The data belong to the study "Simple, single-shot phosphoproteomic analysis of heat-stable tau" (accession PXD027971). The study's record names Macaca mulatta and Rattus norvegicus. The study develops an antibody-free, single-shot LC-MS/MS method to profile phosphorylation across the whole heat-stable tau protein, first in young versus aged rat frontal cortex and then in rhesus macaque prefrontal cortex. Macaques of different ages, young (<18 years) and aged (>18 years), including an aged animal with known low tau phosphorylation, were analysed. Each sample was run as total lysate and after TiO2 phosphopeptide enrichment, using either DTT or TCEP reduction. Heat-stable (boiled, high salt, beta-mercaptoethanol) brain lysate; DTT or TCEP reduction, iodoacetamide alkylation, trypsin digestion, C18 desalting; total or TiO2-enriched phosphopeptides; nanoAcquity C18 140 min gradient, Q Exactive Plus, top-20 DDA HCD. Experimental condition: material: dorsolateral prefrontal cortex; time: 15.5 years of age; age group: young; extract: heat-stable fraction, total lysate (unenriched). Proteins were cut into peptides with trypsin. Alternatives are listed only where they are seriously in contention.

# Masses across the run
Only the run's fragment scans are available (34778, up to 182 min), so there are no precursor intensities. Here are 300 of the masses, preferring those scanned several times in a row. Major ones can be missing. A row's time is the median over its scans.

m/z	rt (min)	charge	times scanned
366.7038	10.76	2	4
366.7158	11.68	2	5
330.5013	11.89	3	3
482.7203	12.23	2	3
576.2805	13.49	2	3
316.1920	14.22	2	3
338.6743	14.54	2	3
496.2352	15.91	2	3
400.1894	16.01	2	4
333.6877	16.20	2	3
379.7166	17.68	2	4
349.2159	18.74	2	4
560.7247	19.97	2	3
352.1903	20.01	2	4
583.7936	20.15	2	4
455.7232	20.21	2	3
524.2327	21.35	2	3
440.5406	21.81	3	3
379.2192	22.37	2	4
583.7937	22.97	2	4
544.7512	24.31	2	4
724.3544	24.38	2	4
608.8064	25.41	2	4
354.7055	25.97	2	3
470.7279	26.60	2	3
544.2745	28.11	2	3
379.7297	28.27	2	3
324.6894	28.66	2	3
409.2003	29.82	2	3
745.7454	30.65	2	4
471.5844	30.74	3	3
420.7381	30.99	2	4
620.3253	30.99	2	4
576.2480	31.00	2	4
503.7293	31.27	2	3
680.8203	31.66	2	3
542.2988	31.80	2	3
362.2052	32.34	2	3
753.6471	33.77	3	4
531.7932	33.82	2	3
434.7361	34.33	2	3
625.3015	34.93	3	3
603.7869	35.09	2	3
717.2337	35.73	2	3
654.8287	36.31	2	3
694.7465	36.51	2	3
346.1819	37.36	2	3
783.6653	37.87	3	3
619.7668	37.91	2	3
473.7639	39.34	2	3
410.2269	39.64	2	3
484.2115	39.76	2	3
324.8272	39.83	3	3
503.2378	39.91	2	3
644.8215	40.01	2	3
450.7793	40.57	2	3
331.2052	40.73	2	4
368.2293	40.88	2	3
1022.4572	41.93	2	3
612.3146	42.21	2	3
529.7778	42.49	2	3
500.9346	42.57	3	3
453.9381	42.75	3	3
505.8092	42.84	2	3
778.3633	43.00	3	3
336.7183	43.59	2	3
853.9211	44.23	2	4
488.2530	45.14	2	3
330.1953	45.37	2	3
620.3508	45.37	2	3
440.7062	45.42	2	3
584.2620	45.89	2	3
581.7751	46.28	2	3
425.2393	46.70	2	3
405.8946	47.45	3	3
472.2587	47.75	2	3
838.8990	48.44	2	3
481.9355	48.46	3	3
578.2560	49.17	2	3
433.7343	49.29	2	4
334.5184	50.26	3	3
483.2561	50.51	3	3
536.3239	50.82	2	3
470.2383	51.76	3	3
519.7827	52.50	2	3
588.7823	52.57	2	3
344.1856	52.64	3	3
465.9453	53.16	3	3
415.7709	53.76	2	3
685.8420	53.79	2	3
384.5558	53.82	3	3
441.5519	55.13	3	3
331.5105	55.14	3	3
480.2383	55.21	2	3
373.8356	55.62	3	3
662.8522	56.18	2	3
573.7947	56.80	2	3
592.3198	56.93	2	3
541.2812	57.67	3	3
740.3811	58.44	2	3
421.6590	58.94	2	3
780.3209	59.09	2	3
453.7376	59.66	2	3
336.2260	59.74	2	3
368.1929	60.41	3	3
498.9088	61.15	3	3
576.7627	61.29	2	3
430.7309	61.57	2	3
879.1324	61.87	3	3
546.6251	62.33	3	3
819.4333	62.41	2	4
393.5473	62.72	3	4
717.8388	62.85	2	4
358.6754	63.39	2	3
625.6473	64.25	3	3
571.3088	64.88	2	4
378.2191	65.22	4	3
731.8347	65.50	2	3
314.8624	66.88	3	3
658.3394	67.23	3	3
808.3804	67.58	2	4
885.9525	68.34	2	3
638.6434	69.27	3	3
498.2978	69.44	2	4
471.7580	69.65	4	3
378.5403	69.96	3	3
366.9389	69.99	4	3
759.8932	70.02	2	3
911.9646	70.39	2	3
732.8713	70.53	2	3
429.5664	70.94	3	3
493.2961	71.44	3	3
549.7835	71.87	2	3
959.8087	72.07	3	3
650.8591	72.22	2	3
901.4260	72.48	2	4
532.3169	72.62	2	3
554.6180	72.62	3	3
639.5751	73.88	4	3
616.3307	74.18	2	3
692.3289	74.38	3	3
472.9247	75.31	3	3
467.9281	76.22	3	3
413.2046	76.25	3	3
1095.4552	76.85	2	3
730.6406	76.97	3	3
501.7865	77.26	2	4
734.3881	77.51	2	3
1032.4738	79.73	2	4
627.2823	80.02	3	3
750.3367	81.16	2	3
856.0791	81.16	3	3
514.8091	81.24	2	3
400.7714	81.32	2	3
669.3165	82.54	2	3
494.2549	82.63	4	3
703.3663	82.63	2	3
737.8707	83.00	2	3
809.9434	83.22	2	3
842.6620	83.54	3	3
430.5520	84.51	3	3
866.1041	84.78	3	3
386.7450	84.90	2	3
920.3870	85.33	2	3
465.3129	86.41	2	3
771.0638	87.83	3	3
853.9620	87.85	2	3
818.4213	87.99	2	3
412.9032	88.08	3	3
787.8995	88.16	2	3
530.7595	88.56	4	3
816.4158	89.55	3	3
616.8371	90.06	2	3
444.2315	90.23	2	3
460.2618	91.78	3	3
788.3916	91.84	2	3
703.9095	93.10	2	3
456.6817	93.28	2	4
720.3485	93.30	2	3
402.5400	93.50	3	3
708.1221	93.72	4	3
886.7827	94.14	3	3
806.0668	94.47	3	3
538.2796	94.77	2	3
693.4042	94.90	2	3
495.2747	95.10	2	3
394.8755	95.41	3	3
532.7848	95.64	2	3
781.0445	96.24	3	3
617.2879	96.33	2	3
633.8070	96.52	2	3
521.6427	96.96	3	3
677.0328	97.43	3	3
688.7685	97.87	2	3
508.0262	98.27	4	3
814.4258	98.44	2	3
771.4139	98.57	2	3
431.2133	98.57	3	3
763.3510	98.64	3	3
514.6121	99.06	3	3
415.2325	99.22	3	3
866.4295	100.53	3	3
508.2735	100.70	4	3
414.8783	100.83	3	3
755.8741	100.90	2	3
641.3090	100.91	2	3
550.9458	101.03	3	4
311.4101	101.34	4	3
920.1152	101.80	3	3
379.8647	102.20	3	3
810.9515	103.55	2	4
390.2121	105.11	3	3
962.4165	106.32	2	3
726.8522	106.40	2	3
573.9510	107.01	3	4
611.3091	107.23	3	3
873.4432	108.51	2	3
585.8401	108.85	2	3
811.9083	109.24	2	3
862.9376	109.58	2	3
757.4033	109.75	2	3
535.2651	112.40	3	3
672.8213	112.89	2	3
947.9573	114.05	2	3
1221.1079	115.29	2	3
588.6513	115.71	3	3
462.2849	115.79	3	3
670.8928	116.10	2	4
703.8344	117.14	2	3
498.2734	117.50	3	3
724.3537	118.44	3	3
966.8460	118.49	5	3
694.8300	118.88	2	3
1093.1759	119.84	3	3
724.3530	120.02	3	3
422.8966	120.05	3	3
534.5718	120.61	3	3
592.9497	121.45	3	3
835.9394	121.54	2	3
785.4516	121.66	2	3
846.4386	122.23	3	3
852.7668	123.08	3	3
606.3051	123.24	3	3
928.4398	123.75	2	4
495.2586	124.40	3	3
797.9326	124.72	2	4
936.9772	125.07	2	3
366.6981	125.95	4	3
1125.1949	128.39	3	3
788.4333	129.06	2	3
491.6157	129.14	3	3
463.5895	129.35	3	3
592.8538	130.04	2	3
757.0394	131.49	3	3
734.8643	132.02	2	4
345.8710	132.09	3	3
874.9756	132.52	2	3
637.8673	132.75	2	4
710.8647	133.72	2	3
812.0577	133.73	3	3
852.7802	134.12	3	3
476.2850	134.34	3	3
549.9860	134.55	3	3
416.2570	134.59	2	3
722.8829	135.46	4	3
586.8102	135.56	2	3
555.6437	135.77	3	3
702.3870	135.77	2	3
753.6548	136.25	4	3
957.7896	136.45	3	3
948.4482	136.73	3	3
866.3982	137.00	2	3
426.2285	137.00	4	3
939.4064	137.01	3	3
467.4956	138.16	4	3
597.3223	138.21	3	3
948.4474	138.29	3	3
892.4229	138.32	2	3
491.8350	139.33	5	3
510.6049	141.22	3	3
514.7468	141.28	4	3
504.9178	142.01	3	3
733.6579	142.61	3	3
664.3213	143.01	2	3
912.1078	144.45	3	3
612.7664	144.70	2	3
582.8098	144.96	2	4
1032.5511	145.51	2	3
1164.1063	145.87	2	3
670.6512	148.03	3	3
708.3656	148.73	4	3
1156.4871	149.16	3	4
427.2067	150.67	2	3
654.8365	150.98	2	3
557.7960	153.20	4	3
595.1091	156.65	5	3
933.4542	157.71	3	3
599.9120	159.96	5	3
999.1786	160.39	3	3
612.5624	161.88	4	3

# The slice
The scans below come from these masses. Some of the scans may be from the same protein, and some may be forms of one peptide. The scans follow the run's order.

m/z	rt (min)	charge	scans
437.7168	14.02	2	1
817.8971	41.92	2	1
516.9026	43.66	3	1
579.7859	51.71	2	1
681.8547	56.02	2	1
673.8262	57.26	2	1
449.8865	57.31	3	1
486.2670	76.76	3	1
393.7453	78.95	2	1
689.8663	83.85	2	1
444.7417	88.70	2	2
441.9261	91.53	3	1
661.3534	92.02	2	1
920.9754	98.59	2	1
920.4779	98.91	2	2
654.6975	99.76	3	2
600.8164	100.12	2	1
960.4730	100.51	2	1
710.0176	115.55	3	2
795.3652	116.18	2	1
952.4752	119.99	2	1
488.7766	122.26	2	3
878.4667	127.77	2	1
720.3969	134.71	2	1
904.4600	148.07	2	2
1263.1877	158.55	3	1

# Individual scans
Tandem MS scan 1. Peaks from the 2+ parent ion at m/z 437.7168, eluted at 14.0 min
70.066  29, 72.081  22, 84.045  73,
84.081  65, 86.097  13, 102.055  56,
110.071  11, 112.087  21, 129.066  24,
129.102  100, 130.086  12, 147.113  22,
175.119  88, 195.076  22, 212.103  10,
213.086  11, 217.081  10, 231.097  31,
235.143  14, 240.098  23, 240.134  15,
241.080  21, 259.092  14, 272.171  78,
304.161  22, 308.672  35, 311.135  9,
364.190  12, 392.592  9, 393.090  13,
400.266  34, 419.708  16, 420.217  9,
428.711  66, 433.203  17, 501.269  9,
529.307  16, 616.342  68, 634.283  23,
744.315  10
Sequence: EESEKPR
ID confidence: 0.85
Other contenders: none found
Peaks accounted for:
  175.119 y1
  272.171 y2
  84.045 imm E-H2O
  616.342 y5
  428.711 precursor-H2O 2+
  84.081 imm K-NH3
  102.055 a1
  308.672 y5 2+
  400.266 y3
  231.097 a2
  70.066 imm P
  112.087 imm R-NH3
  241.080 b2-H2O
  529.307 y4
  259.092 b2
  364.190 y6-H2O 2+
  217.081 internal ES

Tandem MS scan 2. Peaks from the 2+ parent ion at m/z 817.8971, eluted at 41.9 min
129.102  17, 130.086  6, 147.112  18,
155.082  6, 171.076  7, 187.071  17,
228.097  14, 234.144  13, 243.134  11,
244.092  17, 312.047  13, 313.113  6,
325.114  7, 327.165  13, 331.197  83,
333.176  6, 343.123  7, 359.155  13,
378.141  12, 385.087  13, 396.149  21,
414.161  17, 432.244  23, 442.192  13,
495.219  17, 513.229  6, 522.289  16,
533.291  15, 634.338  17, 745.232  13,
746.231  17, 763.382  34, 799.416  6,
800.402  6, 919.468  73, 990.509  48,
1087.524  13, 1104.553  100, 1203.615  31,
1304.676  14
Sequence: ENSNASLRSQMELR
ID confidence: 0.65
Other contenders: none found
Peaks accounted for:
  919.468 y7
  763.382 y6
  244.092 b2
  1304.676 y11
  1087.524 b10
  313.113 b3-H2O

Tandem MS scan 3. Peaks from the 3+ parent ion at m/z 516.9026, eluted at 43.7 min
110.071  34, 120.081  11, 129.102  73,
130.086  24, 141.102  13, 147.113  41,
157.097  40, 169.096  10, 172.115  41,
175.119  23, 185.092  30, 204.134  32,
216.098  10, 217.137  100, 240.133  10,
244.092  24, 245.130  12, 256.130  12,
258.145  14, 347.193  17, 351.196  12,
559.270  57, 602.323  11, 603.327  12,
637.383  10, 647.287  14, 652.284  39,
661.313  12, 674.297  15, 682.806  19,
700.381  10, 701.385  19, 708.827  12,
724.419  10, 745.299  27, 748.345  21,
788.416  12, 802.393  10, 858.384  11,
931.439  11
Sequence: no peptide assigned

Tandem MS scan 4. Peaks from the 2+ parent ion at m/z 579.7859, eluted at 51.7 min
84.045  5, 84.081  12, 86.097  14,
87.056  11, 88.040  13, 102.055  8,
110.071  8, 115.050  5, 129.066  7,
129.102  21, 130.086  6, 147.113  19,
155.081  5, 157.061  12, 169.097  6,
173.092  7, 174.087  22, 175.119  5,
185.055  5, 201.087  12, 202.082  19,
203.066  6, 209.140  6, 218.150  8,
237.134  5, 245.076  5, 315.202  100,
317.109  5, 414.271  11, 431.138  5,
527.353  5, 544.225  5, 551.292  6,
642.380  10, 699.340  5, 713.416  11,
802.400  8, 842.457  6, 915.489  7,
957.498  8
Sequence: NSDEADLVPAK
ID confidence: 0.99
Other contenders: none found
Peaks accounted for:
  315.202 y3
  174.087 a2
  129.102 y1-H2O
  147.113 y1
  202.082 b2
  86.097 imm L/I
  88.040 imm D
  84.081 imm K-NH3
  201.087 internal EA
  87.056 a1
  414.271 y4
  713.416 y7
  642.380 y6
  102.055 imm E
  218.150 y2
  173.092 internal EA-CO
  169.097 internal PA
  842.457 y8
  130.086 y1-NH3
  203.066 internal SD
  84.045 imm E-H2O
  245.076 internal DE
  527.353 y5
  185.055 b2-NH3
  431.138 internal DEAD
  317.109 b3

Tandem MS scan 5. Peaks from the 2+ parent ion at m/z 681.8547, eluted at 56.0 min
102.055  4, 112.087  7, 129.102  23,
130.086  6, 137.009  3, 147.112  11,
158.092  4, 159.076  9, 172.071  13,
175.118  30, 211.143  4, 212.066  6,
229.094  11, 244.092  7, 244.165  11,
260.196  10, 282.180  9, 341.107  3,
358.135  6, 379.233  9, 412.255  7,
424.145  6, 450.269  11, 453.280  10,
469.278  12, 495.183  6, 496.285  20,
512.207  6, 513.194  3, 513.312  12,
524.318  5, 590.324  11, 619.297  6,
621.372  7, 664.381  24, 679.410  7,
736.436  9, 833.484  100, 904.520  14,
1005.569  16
Sequence: NGGETAPGPLGPAPK
ID confidence: 0.99
Other contenders: none found
Peaks accounted for:
  833.484 y9
  129.102 y1-H2O
  1005.569 y11
  904.520 y10
  172.071 b2
  469.278 y5
  229.094 b3
  244.165 y2
  147.112 y1
  736.436 y8
  412.255 y4
  244.092 internal GGE
  679.410 y7
  212.066 b3-NH3
  130.086 y1-NH3
  358.135 b4
  512.207 b6-H2O
  211.143 internal PL
  102.055 imm E
  341.107 b4-NH3
  513.194 b6-NH3

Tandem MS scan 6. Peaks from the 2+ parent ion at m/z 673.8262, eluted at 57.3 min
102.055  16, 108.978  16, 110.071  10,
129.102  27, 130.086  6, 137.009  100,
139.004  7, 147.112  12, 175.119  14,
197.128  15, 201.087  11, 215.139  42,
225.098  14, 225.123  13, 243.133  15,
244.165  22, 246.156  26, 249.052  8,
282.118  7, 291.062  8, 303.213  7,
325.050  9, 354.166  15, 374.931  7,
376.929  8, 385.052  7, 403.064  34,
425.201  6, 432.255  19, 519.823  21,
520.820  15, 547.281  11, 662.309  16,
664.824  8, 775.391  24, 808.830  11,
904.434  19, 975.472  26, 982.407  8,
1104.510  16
Sequence: ELEAELDDERK
ID confidence: 0.99
Other contenders: none found
Peaks accounted for:
  215.139 a2
  129.102 y1-H2O
  975.472 y8
  775.391 y6
  432.255 y3
  904.434 y7
  1104.510 y9
  662.309 y5
  102.055 a1
  354.166 b3-H2O
  243.133 b2
  225.123 b2-H2O
  147.112 y1
  201.087 internal EA
  547.281 y4
  664.824 precursor-H2O 2+
  303.213 y2
  425.201 b4-H2O
  130.086 y1-NH3

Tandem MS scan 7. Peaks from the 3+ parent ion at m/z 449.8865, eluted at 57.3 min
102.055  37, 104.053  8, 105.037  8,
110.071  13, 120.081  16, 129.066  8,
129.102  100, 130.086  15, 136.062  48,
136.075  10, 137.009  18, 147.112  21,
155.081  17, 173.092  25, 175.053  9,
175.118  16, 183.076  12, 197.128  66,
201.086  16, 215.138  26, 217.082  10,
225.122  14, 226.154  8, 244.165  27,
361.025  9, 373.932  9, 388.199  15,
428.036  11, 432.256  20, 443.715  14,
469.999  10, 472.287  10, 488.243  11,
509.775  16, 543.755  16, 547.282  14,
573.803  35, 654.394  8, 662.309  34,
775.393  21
Sequence: ELEAELDDERK as its M+1 isotope
ID confidence: 0.99
Other contenders: none found
Peaks accounted for:
  129.102 y1-H2O
  102.055 a1
  662.309 y5
  215.138 a2
  147.112 y1
  775.393 y6
  432.256 y3
  543.755 y9-H2O 2+
  130.086 y1-NH3
  388.199 y6 2+
  443.715 y7-H2O 2+
  225.122 b2-H2O
  547.282 y4
  488.243 y8 2+

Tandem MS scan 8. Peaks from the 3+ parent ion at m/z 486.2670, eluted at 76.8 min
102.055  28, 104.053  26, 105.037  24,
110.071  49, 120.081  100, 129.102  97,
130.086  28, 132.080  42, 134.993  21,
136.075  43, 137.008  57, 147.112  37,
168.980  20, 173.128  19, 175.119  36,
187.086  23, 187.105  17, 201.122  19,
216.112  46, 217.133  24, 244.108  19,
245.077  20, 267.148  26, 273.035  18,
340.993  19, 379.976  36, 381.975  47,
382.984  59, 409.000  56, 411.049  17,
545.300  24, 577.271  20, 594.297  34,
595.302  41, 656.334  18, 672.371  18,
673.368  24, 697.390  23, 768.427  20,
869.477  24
Sequence: RKQEELQQLER
ID confidence: 0.90
Other contenders: none found
Peaks accounted for:
  175.119 y1
  102.055 imm E
  673.368 y5
  545.300 y4
  768.427 y6-H2O
  656.334 y5-NH3

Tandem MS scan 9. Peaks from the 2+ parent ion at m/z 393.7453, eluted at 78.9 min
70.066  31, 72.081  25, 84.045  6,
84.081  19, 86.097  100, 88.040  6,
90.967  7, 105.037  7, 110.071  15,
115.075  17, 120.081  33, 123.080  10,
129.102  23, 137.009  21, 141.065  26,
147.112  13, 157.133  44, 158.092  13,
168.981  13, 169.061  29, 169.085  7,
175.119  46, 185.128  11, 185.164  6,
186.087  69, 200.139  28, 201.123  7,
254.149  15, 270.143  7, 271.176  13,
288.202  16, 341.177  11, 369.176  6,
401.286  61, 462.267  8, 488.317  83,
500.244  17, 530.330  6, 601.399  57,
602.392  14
Sequence: ANLSLLR
ID confidence: 0.85
Other contenders: none found
Peaks accounted for:
  86.097 imm L/I
  488.317 y4
  186.087 b2
  401.286 y3
  601.399 y5
  175.119 y1
  169.061 b2-NH3
  288.202 y2
  271.176 a3
  158.092 a2
  201.123 internal LS
  369.176 b4-NH3

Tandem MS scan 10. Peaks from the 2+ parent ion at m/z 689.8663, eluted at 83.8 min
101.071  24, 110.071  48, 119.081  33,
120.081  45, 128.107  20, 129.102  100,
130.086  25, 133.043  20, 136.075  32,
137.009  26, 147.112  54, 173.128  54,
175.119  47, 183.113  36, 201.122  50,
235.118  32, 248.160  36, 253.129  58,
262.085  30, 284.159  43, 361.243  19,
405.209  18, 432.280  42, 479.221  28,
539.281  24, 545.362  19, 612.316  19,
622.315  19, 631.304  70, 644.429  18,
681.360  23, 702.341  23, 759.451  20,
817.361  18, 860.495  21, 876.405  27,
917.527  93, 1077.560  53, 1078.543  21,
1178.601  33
Sequence: VTTC(cam)GTDVIALTK
ID confidence: 0.99
Other contenders: none found
Peaks accounted for:
  129.102 y1-H2O
  917.527 y9
  147.112 y1
  173.128 a2
  1077.560 y10
  201.122 b2
  284.159 b3-H2O
  432.280 y4
  183.113 b2-H2O
  248.160 y2
  1178.601 y11
  262.085 internal TC(cam)
  130.086 y1-NH3
  539.281 y10 2+
  860.495 y8
  133.043 imm C(cam)
  759.451 y7
  545.362 y5
  361.243 y3
  644.429 y6
Further peaks fit a co-eluting peptide: KVQEEFDIDM(ox)DAPETER (3+), giving y1 175.119, y3 405.209, y5 631.304, y6 702.341, y7 817.361, b7 876.405

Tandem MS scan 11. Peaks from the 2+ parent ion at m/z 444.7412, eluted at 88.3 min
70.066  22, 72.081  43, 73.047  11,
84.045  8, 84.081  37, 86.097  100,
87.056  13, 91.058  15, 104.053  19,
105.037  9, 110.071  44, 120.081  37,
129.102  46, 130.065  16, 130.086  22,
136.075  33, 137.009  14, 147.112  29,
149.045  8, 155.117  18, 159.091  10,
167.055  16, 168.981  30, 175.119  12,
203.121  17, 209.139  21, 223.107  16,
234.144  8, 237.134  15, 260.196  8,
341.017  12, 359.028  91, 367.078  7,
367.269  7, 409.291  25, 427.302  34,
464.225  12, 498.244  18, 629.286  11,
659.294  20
Sequence: HVFNMLK
ID confidence: 0.99
Other contenders: none found
Peaks accounted for:
  86.097 imm L/I
  129.102 y1-H2O
  110.071 imm H
  72.081 imm V
  120.081 imm F
  84.081 imm K-NH3
  147.112 y1
  130.086 y1-NH3
  209.139 a2
  104.053 imm M
  498.244 b4
  237.134 b2
  87.056 imm N
  629.286 b5
  260.196 y2

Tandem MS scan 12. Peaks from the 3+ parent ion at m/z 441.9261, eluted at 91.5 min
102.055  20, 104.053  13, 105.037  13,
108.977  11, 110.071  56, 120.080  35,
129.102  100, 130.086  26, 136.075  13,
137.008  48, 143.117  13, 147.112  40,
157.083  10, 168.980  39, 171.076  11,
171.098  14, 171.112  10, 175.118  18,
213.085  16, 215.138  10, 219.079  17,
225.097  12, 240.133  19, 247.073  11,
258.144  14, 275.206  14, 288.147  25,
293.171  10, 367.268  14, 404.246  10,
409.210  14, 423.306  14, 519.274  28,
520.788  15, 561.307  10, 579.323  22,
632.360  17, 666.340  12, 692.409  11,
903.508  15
Sequence: LGIHSALLDEKK
ID confidence: 0.99
Other contenders: none found
Peaks accounted for:
  129.102 y1-H2O
  110.071 imm H
  147.112 y1
  519.274 y4
  130.086 y1-NH3
  579.323 b6
  102.055 imm E
  632.360 y5
  520.788 y9 2+
  903.508 y8
  275.206 y2
  143.117 a2
  692.409 b7
  404.246 y3
  561.307 b6-H2O
  171.112 b2

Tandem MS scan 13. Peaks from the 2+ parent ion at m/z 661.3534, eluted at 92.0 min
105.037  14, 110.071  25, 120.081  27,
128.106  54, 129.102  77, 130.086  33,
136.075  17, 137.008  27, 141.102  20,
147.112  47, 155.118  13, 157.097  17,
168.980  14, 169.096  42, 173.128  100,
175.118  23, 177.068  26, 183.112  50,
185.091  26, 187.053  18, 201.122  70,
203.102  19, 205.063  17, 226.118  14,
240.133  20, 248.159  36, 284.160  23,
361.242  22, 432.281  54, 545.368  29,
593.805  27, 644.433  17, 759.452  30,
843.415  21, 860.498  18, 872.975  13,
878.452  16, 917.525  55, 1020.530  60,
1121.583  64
Compared with scan 10, this peptide measures about 57.03 Da lighter. Shared peaks include scan 10's y2, y3, y4, y5, y6, y7, y8 and y9. Shifted by that mass: scan 10's y10 to 1020.530, y11 to 1121.583.
Sequence: VTTCGTDVIALTK
ID confidence: 0.99
Other contenders: none found
Peaks accounted for:
  173.128 a2
  129.102 y1-H2O
  201.122 b2
  1121.583 y11
  1020.530 y10
  917.525 y9
  432.281 y4
  183.112 b2-H2O
  147.112 y1
  248.159 y2
  130.086 y1-NH3
  759.452 y7
  545.368 y5
  185.091 internal TT-H2O
  177.068 internal TC-CO
  284.160 b3-H2O
  361.242 y3
  203.102 internal TT
  187.053 internal TC-H2O
  860.498 y8
  205.063 internal TC
  644.433 y6

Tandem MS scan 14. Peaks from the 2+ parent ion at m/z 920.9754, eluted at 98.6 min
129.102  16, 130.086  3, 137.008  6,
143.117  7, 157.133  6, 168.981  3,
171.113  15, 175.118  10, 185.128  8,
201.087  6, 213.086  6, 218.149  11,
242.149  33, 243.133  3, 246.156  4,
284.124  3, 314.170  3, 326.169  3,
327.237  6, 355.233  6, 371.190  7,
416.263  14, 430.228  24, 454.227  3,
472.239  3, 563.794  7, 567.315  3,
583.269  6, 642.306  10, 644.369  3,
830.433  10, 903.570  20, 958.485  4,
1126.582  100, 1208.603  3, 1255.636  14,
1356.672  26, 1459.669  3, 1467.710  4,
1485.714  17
Sequence: LAGLEEVSC(cam)PRPREAR as its M+1 isotope
ID confidence: 0.80
Other contenders: none found
Peaks accounted for:
  242.149 b3
  1356.672 y11
  1485.714 y12
  175.118 y1
  185.128 b2
  371.190 internal AGLE
  157.133 a2
  355.233 b4
  327.237 a4
  1467.710 y12-H2O
  246.156 y2

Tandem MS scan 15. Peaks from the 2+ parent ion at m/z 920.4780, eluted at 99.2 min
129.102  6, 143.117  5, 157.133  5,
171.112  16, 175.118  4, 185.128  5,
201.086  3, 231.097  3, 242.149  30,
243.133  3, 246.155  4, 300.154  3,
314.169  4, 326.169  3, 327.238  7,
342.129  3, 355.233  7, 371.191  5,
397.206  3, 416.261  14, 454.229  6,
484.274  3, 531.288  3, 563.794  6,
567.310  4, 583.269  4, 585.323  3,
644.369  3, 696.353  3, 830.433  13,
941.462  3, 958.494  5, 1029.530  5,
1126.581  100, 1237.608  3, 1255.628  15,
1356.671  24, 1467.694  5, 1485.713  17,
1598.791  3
Sequence: LAGLEEVSC(cam)PRPREAR
ID confidence: 0.90
Other contenders: none found
Peaks accounted for:
  242.149 b3
  1356.671 y11
  1485.713 y12
  327.238 a4
  355.233 b4
  157.133 a2
  371.191 internal AGLE
  1467.694 y12-H2O
  185.128 b2
  175.118 y1
  246.155 y2
  1598.791 y13
  300.154 internal GLE
  484.274 b5
Further peaks fit a co-eluting peptide: AVAIETQPAQGELDAVAR (2+), giving b2 171.112, y4 416.261, y5 531.288, b6 585.323, y6 644.369, y8 830.433, y9 958.494, y10 1029.530, y11 1126.581

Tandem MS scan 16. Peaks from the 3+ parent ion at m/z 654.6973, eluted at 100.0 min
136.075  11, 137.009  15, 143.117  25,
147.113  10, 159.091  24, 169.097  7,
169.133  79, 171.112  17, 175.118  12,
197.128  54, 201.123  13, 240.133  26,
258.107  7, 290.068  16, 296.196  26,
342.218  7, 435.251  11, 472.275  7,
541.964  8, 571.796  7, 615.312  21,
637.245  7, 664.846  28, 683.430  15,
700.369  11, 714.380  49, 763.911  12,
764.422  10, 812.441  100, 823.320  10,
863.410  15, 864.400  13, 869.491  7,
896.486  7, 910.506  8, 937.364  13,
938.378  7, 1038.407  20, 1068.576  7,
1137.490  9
Sequence: AAPVPVVVSSADADAARPLR
ID confidence: 0.99
Other contenders: none found
Peaks accounted for:
  812.441 y16 2+
  169.133 internal PV-CO
  197.128 internal PV
  714.380 y14 2+
  664.846 y13 2+
  296.196 internal VPV
  240.133 b3
  615.312 y12 2+
  683.430 y6
  763.911 y15 2+
  175.118 y1
  435.251 y8 2+
  910.506 y18 2+
  869.491 y8
  571.796 y11 2+
  258.107 internal ADA
  169.097 internal AP
  342.218 y6 2+

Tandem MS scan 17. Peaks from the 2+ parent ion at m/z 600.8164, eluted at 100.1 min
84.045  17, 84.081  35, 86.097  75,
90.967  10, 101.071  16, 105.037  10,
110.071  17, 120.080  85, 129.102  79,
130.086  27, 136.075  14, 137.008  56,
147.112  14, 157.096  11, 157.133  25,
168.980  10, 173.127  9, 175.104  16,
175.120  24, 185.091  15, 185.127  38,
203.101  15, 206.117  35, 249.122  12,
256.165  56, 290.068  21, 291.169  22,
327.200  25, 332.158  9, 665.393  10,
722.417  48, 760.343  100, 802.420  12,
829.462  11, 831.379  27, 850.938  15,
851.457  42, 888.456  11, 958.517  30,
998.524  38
Sequence: TTFEGTILYR
ID confidence: 0.99
Other contenders: none found
Peaks accounted for:
  120.080 imm F
  86.097 imm L/I
  722.417 y6
  851.457 y7
  998.524 y8
  175.120 y1
  84.045 imm E-H2O
  175.104 a2
  185.091 b2-H2O
  203.101 b2
  136.075 imm Y
  665.393 y5
  332.158 b3-H2O

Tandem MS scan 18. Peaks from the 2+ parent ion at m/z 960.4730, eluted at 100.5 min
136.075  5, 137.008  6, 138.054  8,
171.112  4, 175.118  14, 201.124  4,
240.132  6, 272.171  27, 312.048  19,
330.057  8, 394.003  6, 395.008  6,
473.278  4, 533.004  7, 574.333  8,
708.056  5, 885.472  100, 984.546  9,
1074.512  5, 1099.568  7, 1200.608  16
Sequence: GLLSDSM(ox)TDVPVDTGVAAR
ID confidence: 0.90
Other contenders: none found
Peaks accounted for:
  885.472 y9
  1200.608 y12
  175.118 y1
  984.546 y10
  574.333 y6
  1099.568 y11
  473.278 y5
  201.124 internal LS
  171.112 b2

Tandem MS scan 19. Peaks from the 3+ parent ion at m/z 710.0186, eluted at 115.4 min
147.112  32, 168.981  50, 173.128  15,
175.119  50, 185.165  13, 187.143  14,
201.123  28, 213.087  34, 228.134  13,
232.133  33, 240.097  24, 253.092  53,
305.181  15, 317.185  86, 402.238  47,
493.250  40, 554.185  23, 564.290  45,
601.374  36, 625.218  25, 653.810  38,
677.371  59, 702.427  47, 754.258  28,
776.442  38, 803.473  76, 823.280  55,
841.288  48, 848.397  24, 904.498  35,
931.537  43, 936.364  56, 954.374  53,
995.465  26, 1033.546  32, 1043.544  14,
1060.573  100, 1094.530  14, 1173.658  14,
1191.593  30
Sequence: DHDDAAESLIEQTTALNKR as its M+1 isotope
ID confidence: 0.99
Other contenders: none found
Peaks accounted for:
  1060.573 y9
  803.473 y7
  936.364 b9-H2O
  823.280 b8-H2O
  253.092 b2
  954.374 b9
  175.119 y1
  841.288 b8
  702.427 y6
  402.238 y7 2+
  931.537 y8
  601.374 y5
  201.123 internal SL
  754.258 b7
  625.218 b6
  554.185 b5
  173.128 internal SL-CO
  1173.658 y10
  1043.544 y9-NH3
  228.134 internal LN

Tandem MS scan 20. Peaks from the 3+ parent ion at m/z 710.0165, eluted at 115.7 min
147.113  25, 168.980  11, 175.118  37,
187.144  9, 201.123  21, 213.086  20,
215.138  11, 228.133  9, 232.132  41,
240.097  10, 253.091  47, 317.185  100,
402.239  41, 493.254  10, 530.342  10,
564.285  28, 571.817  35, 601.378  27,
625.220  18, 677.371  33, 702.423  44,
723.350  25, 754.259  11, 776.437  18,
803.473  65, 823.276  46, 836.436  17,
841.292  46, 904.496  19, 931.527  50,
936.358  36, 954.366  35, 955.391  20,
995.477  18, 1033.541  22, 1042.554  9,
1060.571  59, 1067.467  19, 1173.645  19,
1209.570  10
Sequence: DHDDAAESLIEQTTALNKR as its M+1 isotope
ID confidence: 0.99
Other contenders: none found
Peaks accounted for:
  803.473 y7
  1060.571 y9
  931.527 y8
  253.091 b2
  823.276 b8-H2O
  841.292 b8
  702.423 y6
  402.239 y7 2+
  175.118 y1
  936.358 b9-H2O
  954.366 b9
  601.378 y5
  201.123 internal SL
  1173.645 y10
  1067.467 b10
  625.220 b6
  754.259 b7
  530.342 y4
  1042.554 y9-H2O
  228.133 internal LN

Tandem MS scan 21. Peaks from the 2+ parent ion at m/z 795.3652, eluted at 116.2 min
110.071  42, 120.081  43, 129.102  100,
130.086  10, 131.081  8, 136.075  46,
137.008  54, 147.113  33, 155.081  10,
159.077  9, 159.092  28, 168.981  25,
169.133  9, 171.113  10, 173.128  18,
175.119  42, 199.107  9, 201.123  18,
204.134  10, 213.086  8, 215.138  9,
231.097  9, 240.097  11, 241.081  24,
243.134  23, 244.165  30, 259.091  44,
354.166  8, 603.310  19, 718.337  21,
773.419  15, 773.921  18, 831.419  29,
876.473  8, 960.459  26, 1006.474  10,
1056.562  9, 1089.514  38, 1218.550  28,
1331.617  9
Sequence: EELEEELDEAVER
ID confidence: 0.99
Other contenders: none found
Peaks accounted for:
  259.091 b2
  175.119 y1
  1089.514 y9
  831.419 y7
  1218.550 y10
  960.459 y8
  241.081 b2-H2O
  718.337 y6
  603.310 y5
  231.097 a2
  1331.617 y11
  354.166 b3-H2O

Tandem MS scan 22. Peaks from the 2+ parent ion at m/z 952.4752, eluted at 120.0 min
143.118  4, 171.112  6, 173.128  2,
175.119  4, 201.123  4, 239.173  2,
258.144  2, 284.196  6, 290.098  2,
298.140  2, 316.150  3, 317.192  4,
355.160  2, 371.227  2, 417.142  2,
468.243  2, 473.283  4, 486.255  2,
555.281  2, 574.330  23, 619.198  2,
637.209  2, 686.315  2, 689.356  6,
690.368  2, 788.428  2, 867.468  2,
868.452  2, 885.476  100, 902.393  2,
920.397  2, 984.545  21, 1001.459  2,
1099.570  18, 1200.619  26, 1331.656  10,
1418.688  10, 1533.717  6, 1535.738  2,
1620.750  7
Against scan 18, this peptide measures about 16.00 Da lighter. Shared peaks include scan 18's b2, y1, y5, y6, y9, y10, y11 and y12.
Sequence: GLLSDSMTDVPVDTGVAAR
ID confidence: 0.99
Other contenders: none found
Peaks accounted for:
  885.476 y9
  1200.619 y12
  574.330 y6
  984.545 y10
  1099.570 y11
  1331.656 y13
  1418.688 y14
  1620.750 y16
  171.112 b2
  284.196 b3
  1533.717 y15
  689.356 y7
  317.192 y3
  201.123 internal LS
  175.119 y1
  143.118 a2
  473.283 y5
  316.150 internal LSD
  298.140 internal LSD-H2O
  868.452 y9-NH3
  290.098 internal SDS
  1001.459 b10-H2O
  371.227 b4
  686.315 b7-H2O
  920.397 b9
  788.428 y8
  486.255 b5
  867.468 y9-H2O
  555.281 b6-H2O
  258.144 internal TGV
  468.243 b5-H2O
  902.393 b9-H2O
  173.128 internal LS-CO

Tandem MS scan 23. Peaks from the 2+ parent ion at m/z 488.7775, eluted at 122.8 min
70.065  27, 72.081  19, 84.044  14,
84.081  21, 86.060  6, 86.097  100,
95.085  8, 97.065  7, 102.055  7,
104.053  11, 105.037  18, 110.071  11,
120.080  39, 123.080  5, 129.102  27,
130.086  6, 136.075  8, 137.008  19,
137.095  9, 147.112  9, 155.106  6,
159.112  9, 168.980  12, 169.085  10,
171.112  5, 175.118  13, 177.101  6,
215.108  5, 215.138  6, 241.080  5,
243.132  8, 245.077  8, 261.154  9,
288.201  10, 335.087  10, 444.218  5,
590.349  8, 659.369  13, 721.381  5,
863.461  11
Sequence: LGFGDLIGGK
ID confidence: 0.99
Other contenders: none found
Peaks accounted for:
  86.097 imm L/I
  120.080 imm F
  129.102 y1-H2O
  84.081 imm K-NH3
  659.369 y7
  863.461 y9
  261.154 y3
  147.112 y1
  130.086 y1-NH3
  171.112 b2

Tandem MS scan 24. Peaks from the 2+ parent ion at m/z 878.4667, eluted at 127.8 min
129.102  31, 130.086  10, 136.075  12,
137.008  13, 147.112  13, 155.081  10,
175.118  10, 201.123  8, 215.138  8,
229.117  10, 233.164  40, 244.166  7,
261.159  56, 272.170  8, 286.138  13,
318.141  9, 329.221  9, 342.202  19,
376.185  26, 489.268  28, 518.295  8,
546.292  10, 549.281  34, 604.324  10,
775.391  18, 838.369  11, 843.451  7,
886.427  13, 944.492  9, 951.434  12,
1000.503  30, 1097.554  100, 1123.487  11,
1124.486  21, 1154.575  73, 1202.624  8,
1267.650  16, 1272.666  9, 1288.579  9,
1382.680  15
Sequence: LFLDLGPPQGNSEQIK
ID confidence: 0.99
Other contenders: none found
Peaks accounted for:
  1097.554 y10
  1154.575 y11
  261.159 b2
  233.164 a2
  549.281 y10 2+
  129.102 y1-H2O
  1000.503 y9
  489.268 b4
  376.185 internal FLD
  342.202 internal LDL
  775.391 y7
  1267.650 y12
  1382.680 y13
  886.427 y8-NH3
  286.138 internal DLG
  147.112 y1
  130.086 y1-NH3
  155.081 internal GP
  604.324 y5
  229.117 internal LD
  201.123 internal LD-CO

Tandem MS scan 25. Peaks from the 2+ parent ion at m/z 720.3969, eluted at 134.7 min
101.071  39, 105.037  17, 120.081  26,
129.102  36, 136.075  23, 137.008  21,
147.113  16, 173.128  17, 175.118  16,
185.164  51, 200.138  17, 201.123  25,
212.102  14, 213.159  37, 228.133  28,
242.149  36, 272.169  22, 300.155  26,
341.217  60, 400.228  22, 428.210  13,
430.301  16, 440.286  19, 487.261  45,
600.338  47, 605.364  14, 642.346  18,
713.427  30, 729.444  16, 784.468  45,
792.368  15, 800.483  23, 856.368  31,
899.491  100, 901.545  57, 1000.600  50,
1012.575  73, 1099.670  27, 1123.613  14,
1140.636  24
Sequence: ADIQLDALLSGAPR
ID confidence: 0.99
Other contenders: none found
Peaks accounted for:
  899.491 y9
  1012.575 y10
  600.338 y6
  487.261 y5
  784.468 y8
  101.071 imm Q
  713.427 y7
  300.155 b3
  1140.636 y11
  272.169 y2
  400.228 y4
  175.118 y1
  1123.613 y11-NH3
  428.210 b4
Further peaks fit a co-eluting peptide: IVQVVTAEAVAVLK (2+), giving y1 147.113, b2 213.159, b3 341.217, y4 430.301, b4 440.286, y7 729.444, y8 800.483, y10 1000.600, y11 1099.670

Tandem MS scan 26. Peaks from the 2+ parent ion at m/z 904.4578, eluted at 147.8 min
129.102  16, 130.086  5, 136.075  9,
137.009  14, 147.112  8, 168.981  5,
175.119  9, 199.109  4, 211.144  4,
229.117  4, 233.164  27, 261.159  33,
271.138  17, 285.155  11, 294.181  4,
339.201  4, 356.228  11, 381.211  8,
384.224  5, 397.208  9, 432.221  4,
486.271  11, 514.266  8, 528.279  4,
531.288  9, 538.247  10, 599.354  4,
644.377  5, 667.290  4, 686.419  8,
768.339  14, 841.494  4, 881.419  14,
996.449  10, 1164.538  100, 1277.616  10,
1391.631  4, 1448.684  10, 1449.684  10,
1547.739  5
Sequence: LFVGNLPADITEDEFK
ID confidence: 0.99
Other contenders: none found
Peaks accounted for:
  1164.538 y10
  261.159 b2
  233.164 a2
  271.138 internal VGN
  129.102 y1-H2O
  768.339 y6
  881.419 y7
  285.155 internal GNL
  538.247 y4
  1449.684 y13 isotope
  1277.616 y11
  996.449 y8
  1448.684 y13
  397.208 internal LPAD
  531.288 b5
  147.112 y1
  514.266 b5-NH3
  1547.739 y14
  384.224 internal VGNL
  644.377 b6
  130.086 y1-NH3
  667.290 y5
  294.181 y2
  211.144 internal LP
  229.117 internal DI

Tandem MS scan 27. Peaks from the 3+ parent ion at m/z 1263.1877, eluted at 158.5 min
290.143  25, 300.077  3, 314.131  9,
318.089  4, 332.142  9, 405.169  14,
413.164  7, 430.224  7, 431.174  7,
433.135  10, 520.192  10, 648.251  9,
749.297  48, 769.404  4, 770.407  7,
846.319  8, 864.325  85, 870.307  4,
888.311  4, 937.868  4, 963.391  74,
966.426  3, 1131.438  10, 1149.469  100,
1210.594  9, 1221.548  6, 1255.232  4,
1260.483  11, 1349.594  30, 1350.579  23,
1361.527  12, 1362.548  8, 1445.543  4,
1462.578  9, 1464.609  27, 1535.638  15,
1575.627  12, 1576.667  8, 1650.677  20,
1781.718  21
Sequence: no confident match
A peptide near this m/z would explain some peaks: TETYDDYKDETTIDDSIMDADSLWVDTQDDDR (3+), giving b10 1260.483, y11 1349.594, b12 1462.578, y14 1650.677, y15 1781.718

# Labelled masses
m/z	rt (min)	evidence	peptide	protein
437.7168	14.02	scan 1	EESEKPR	CBX1
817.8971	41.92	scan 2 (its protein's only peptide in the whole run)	ENSNASLRSQMELR (uncertain)	Ankrd26, if the peptide is right (rests on one peptide)
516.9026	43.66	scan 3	unknown	-
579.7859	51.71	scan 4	NSDEADLVPAK	CBX1
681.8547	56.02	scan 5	NGGETAPGPLGPAPK	LMTK3
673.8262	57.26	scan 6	ELEAELDDERK	MYH10
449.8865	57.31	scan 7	ELEAELDDERK as its M+1 isotope	MYH10
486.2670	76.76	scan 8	RKQEELQQLER	PLEC
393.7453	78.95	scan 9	ANLSLLR	SFPQ
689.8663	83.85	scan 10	VTTC(cam)GTDVIALTK	BORCS7
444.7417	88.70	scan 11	HVFNMLK	Amyloid-beta A4 protein (A0A8J8XRV9)
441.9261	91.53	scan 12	LGIHSALLDEKK	GLRX5
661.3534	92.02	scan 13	VTTCGTDVIALTK	BORCS7
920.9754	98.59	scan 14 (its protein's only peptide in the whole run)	LAGLEEVSC(cam)PRPREAR as its M+1 isotope (uncertain)	SPOC domain-containing protein 1 (G7MI79), if the peptide is right (rests on one peptide)
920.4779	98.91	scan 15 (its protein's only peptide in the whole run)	LAGLEEVSC(cam)PRPREAR	SPOC domain-containing protein 1 (G7MI79) (rests on one peptide)
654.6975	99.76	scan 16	AAPVPVVVSSADADAARPLR	LMTK3
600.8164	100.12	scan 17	TTFEGTILYR	SH3KBP1
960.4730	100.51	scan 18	GLLSDSM(ox)TDVPVDTGVAAR	Tumor protein D54 (A0A8J8XTN6)
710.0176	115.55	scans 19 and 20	DHDDAAESLIEQTTALNKR as its M+1 isotope	FGFR1 oncogene partner 2 (G7N6K9)
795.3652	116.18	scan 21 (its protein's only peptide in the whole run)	EELEEELDEAVER	PCSK2 (rests on one peptide)
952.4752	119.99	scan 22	GLLSDSMTDVPVDTGVAAR	Tumor protein D54 (A0A8J8XTN6)
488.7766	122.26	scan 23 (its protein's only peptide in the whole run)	LGFGDLIGGK	COX19 (rests on one peptide)
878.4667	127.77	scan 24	LFLDLGPPQGNSEQIK	LMTK3
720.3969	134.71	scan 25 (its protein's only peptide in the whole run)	ADIQLDALLSGAPR	BSG (rests on one peptide)
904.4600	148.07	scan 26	LFVGNLPADITEDEFK	SFPQ
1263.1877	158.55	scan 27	unknown	-

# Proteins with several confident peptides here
- Scans 1 and 4: 2 peptides of Chromobox 1 (CBX1, A0A5F7ZEG7). These scans cover residues 141-147 and 176-186 of its 221 residues.
- Scans 5, 16 and 24: 3 peptides of non-specific serine/threonine protein kinase (LMTK3, F6ZF93). These scans cover residues 1095-1109, 1239-1254 and 1337-1356 of its 1489 residues.
- Scans 9 and 26: 2 peptides of Splicing factor proline and glutamine rich (SFPQ, F6SSM0). These scans cover residues 280-286 and 299-314 of its 707 residues.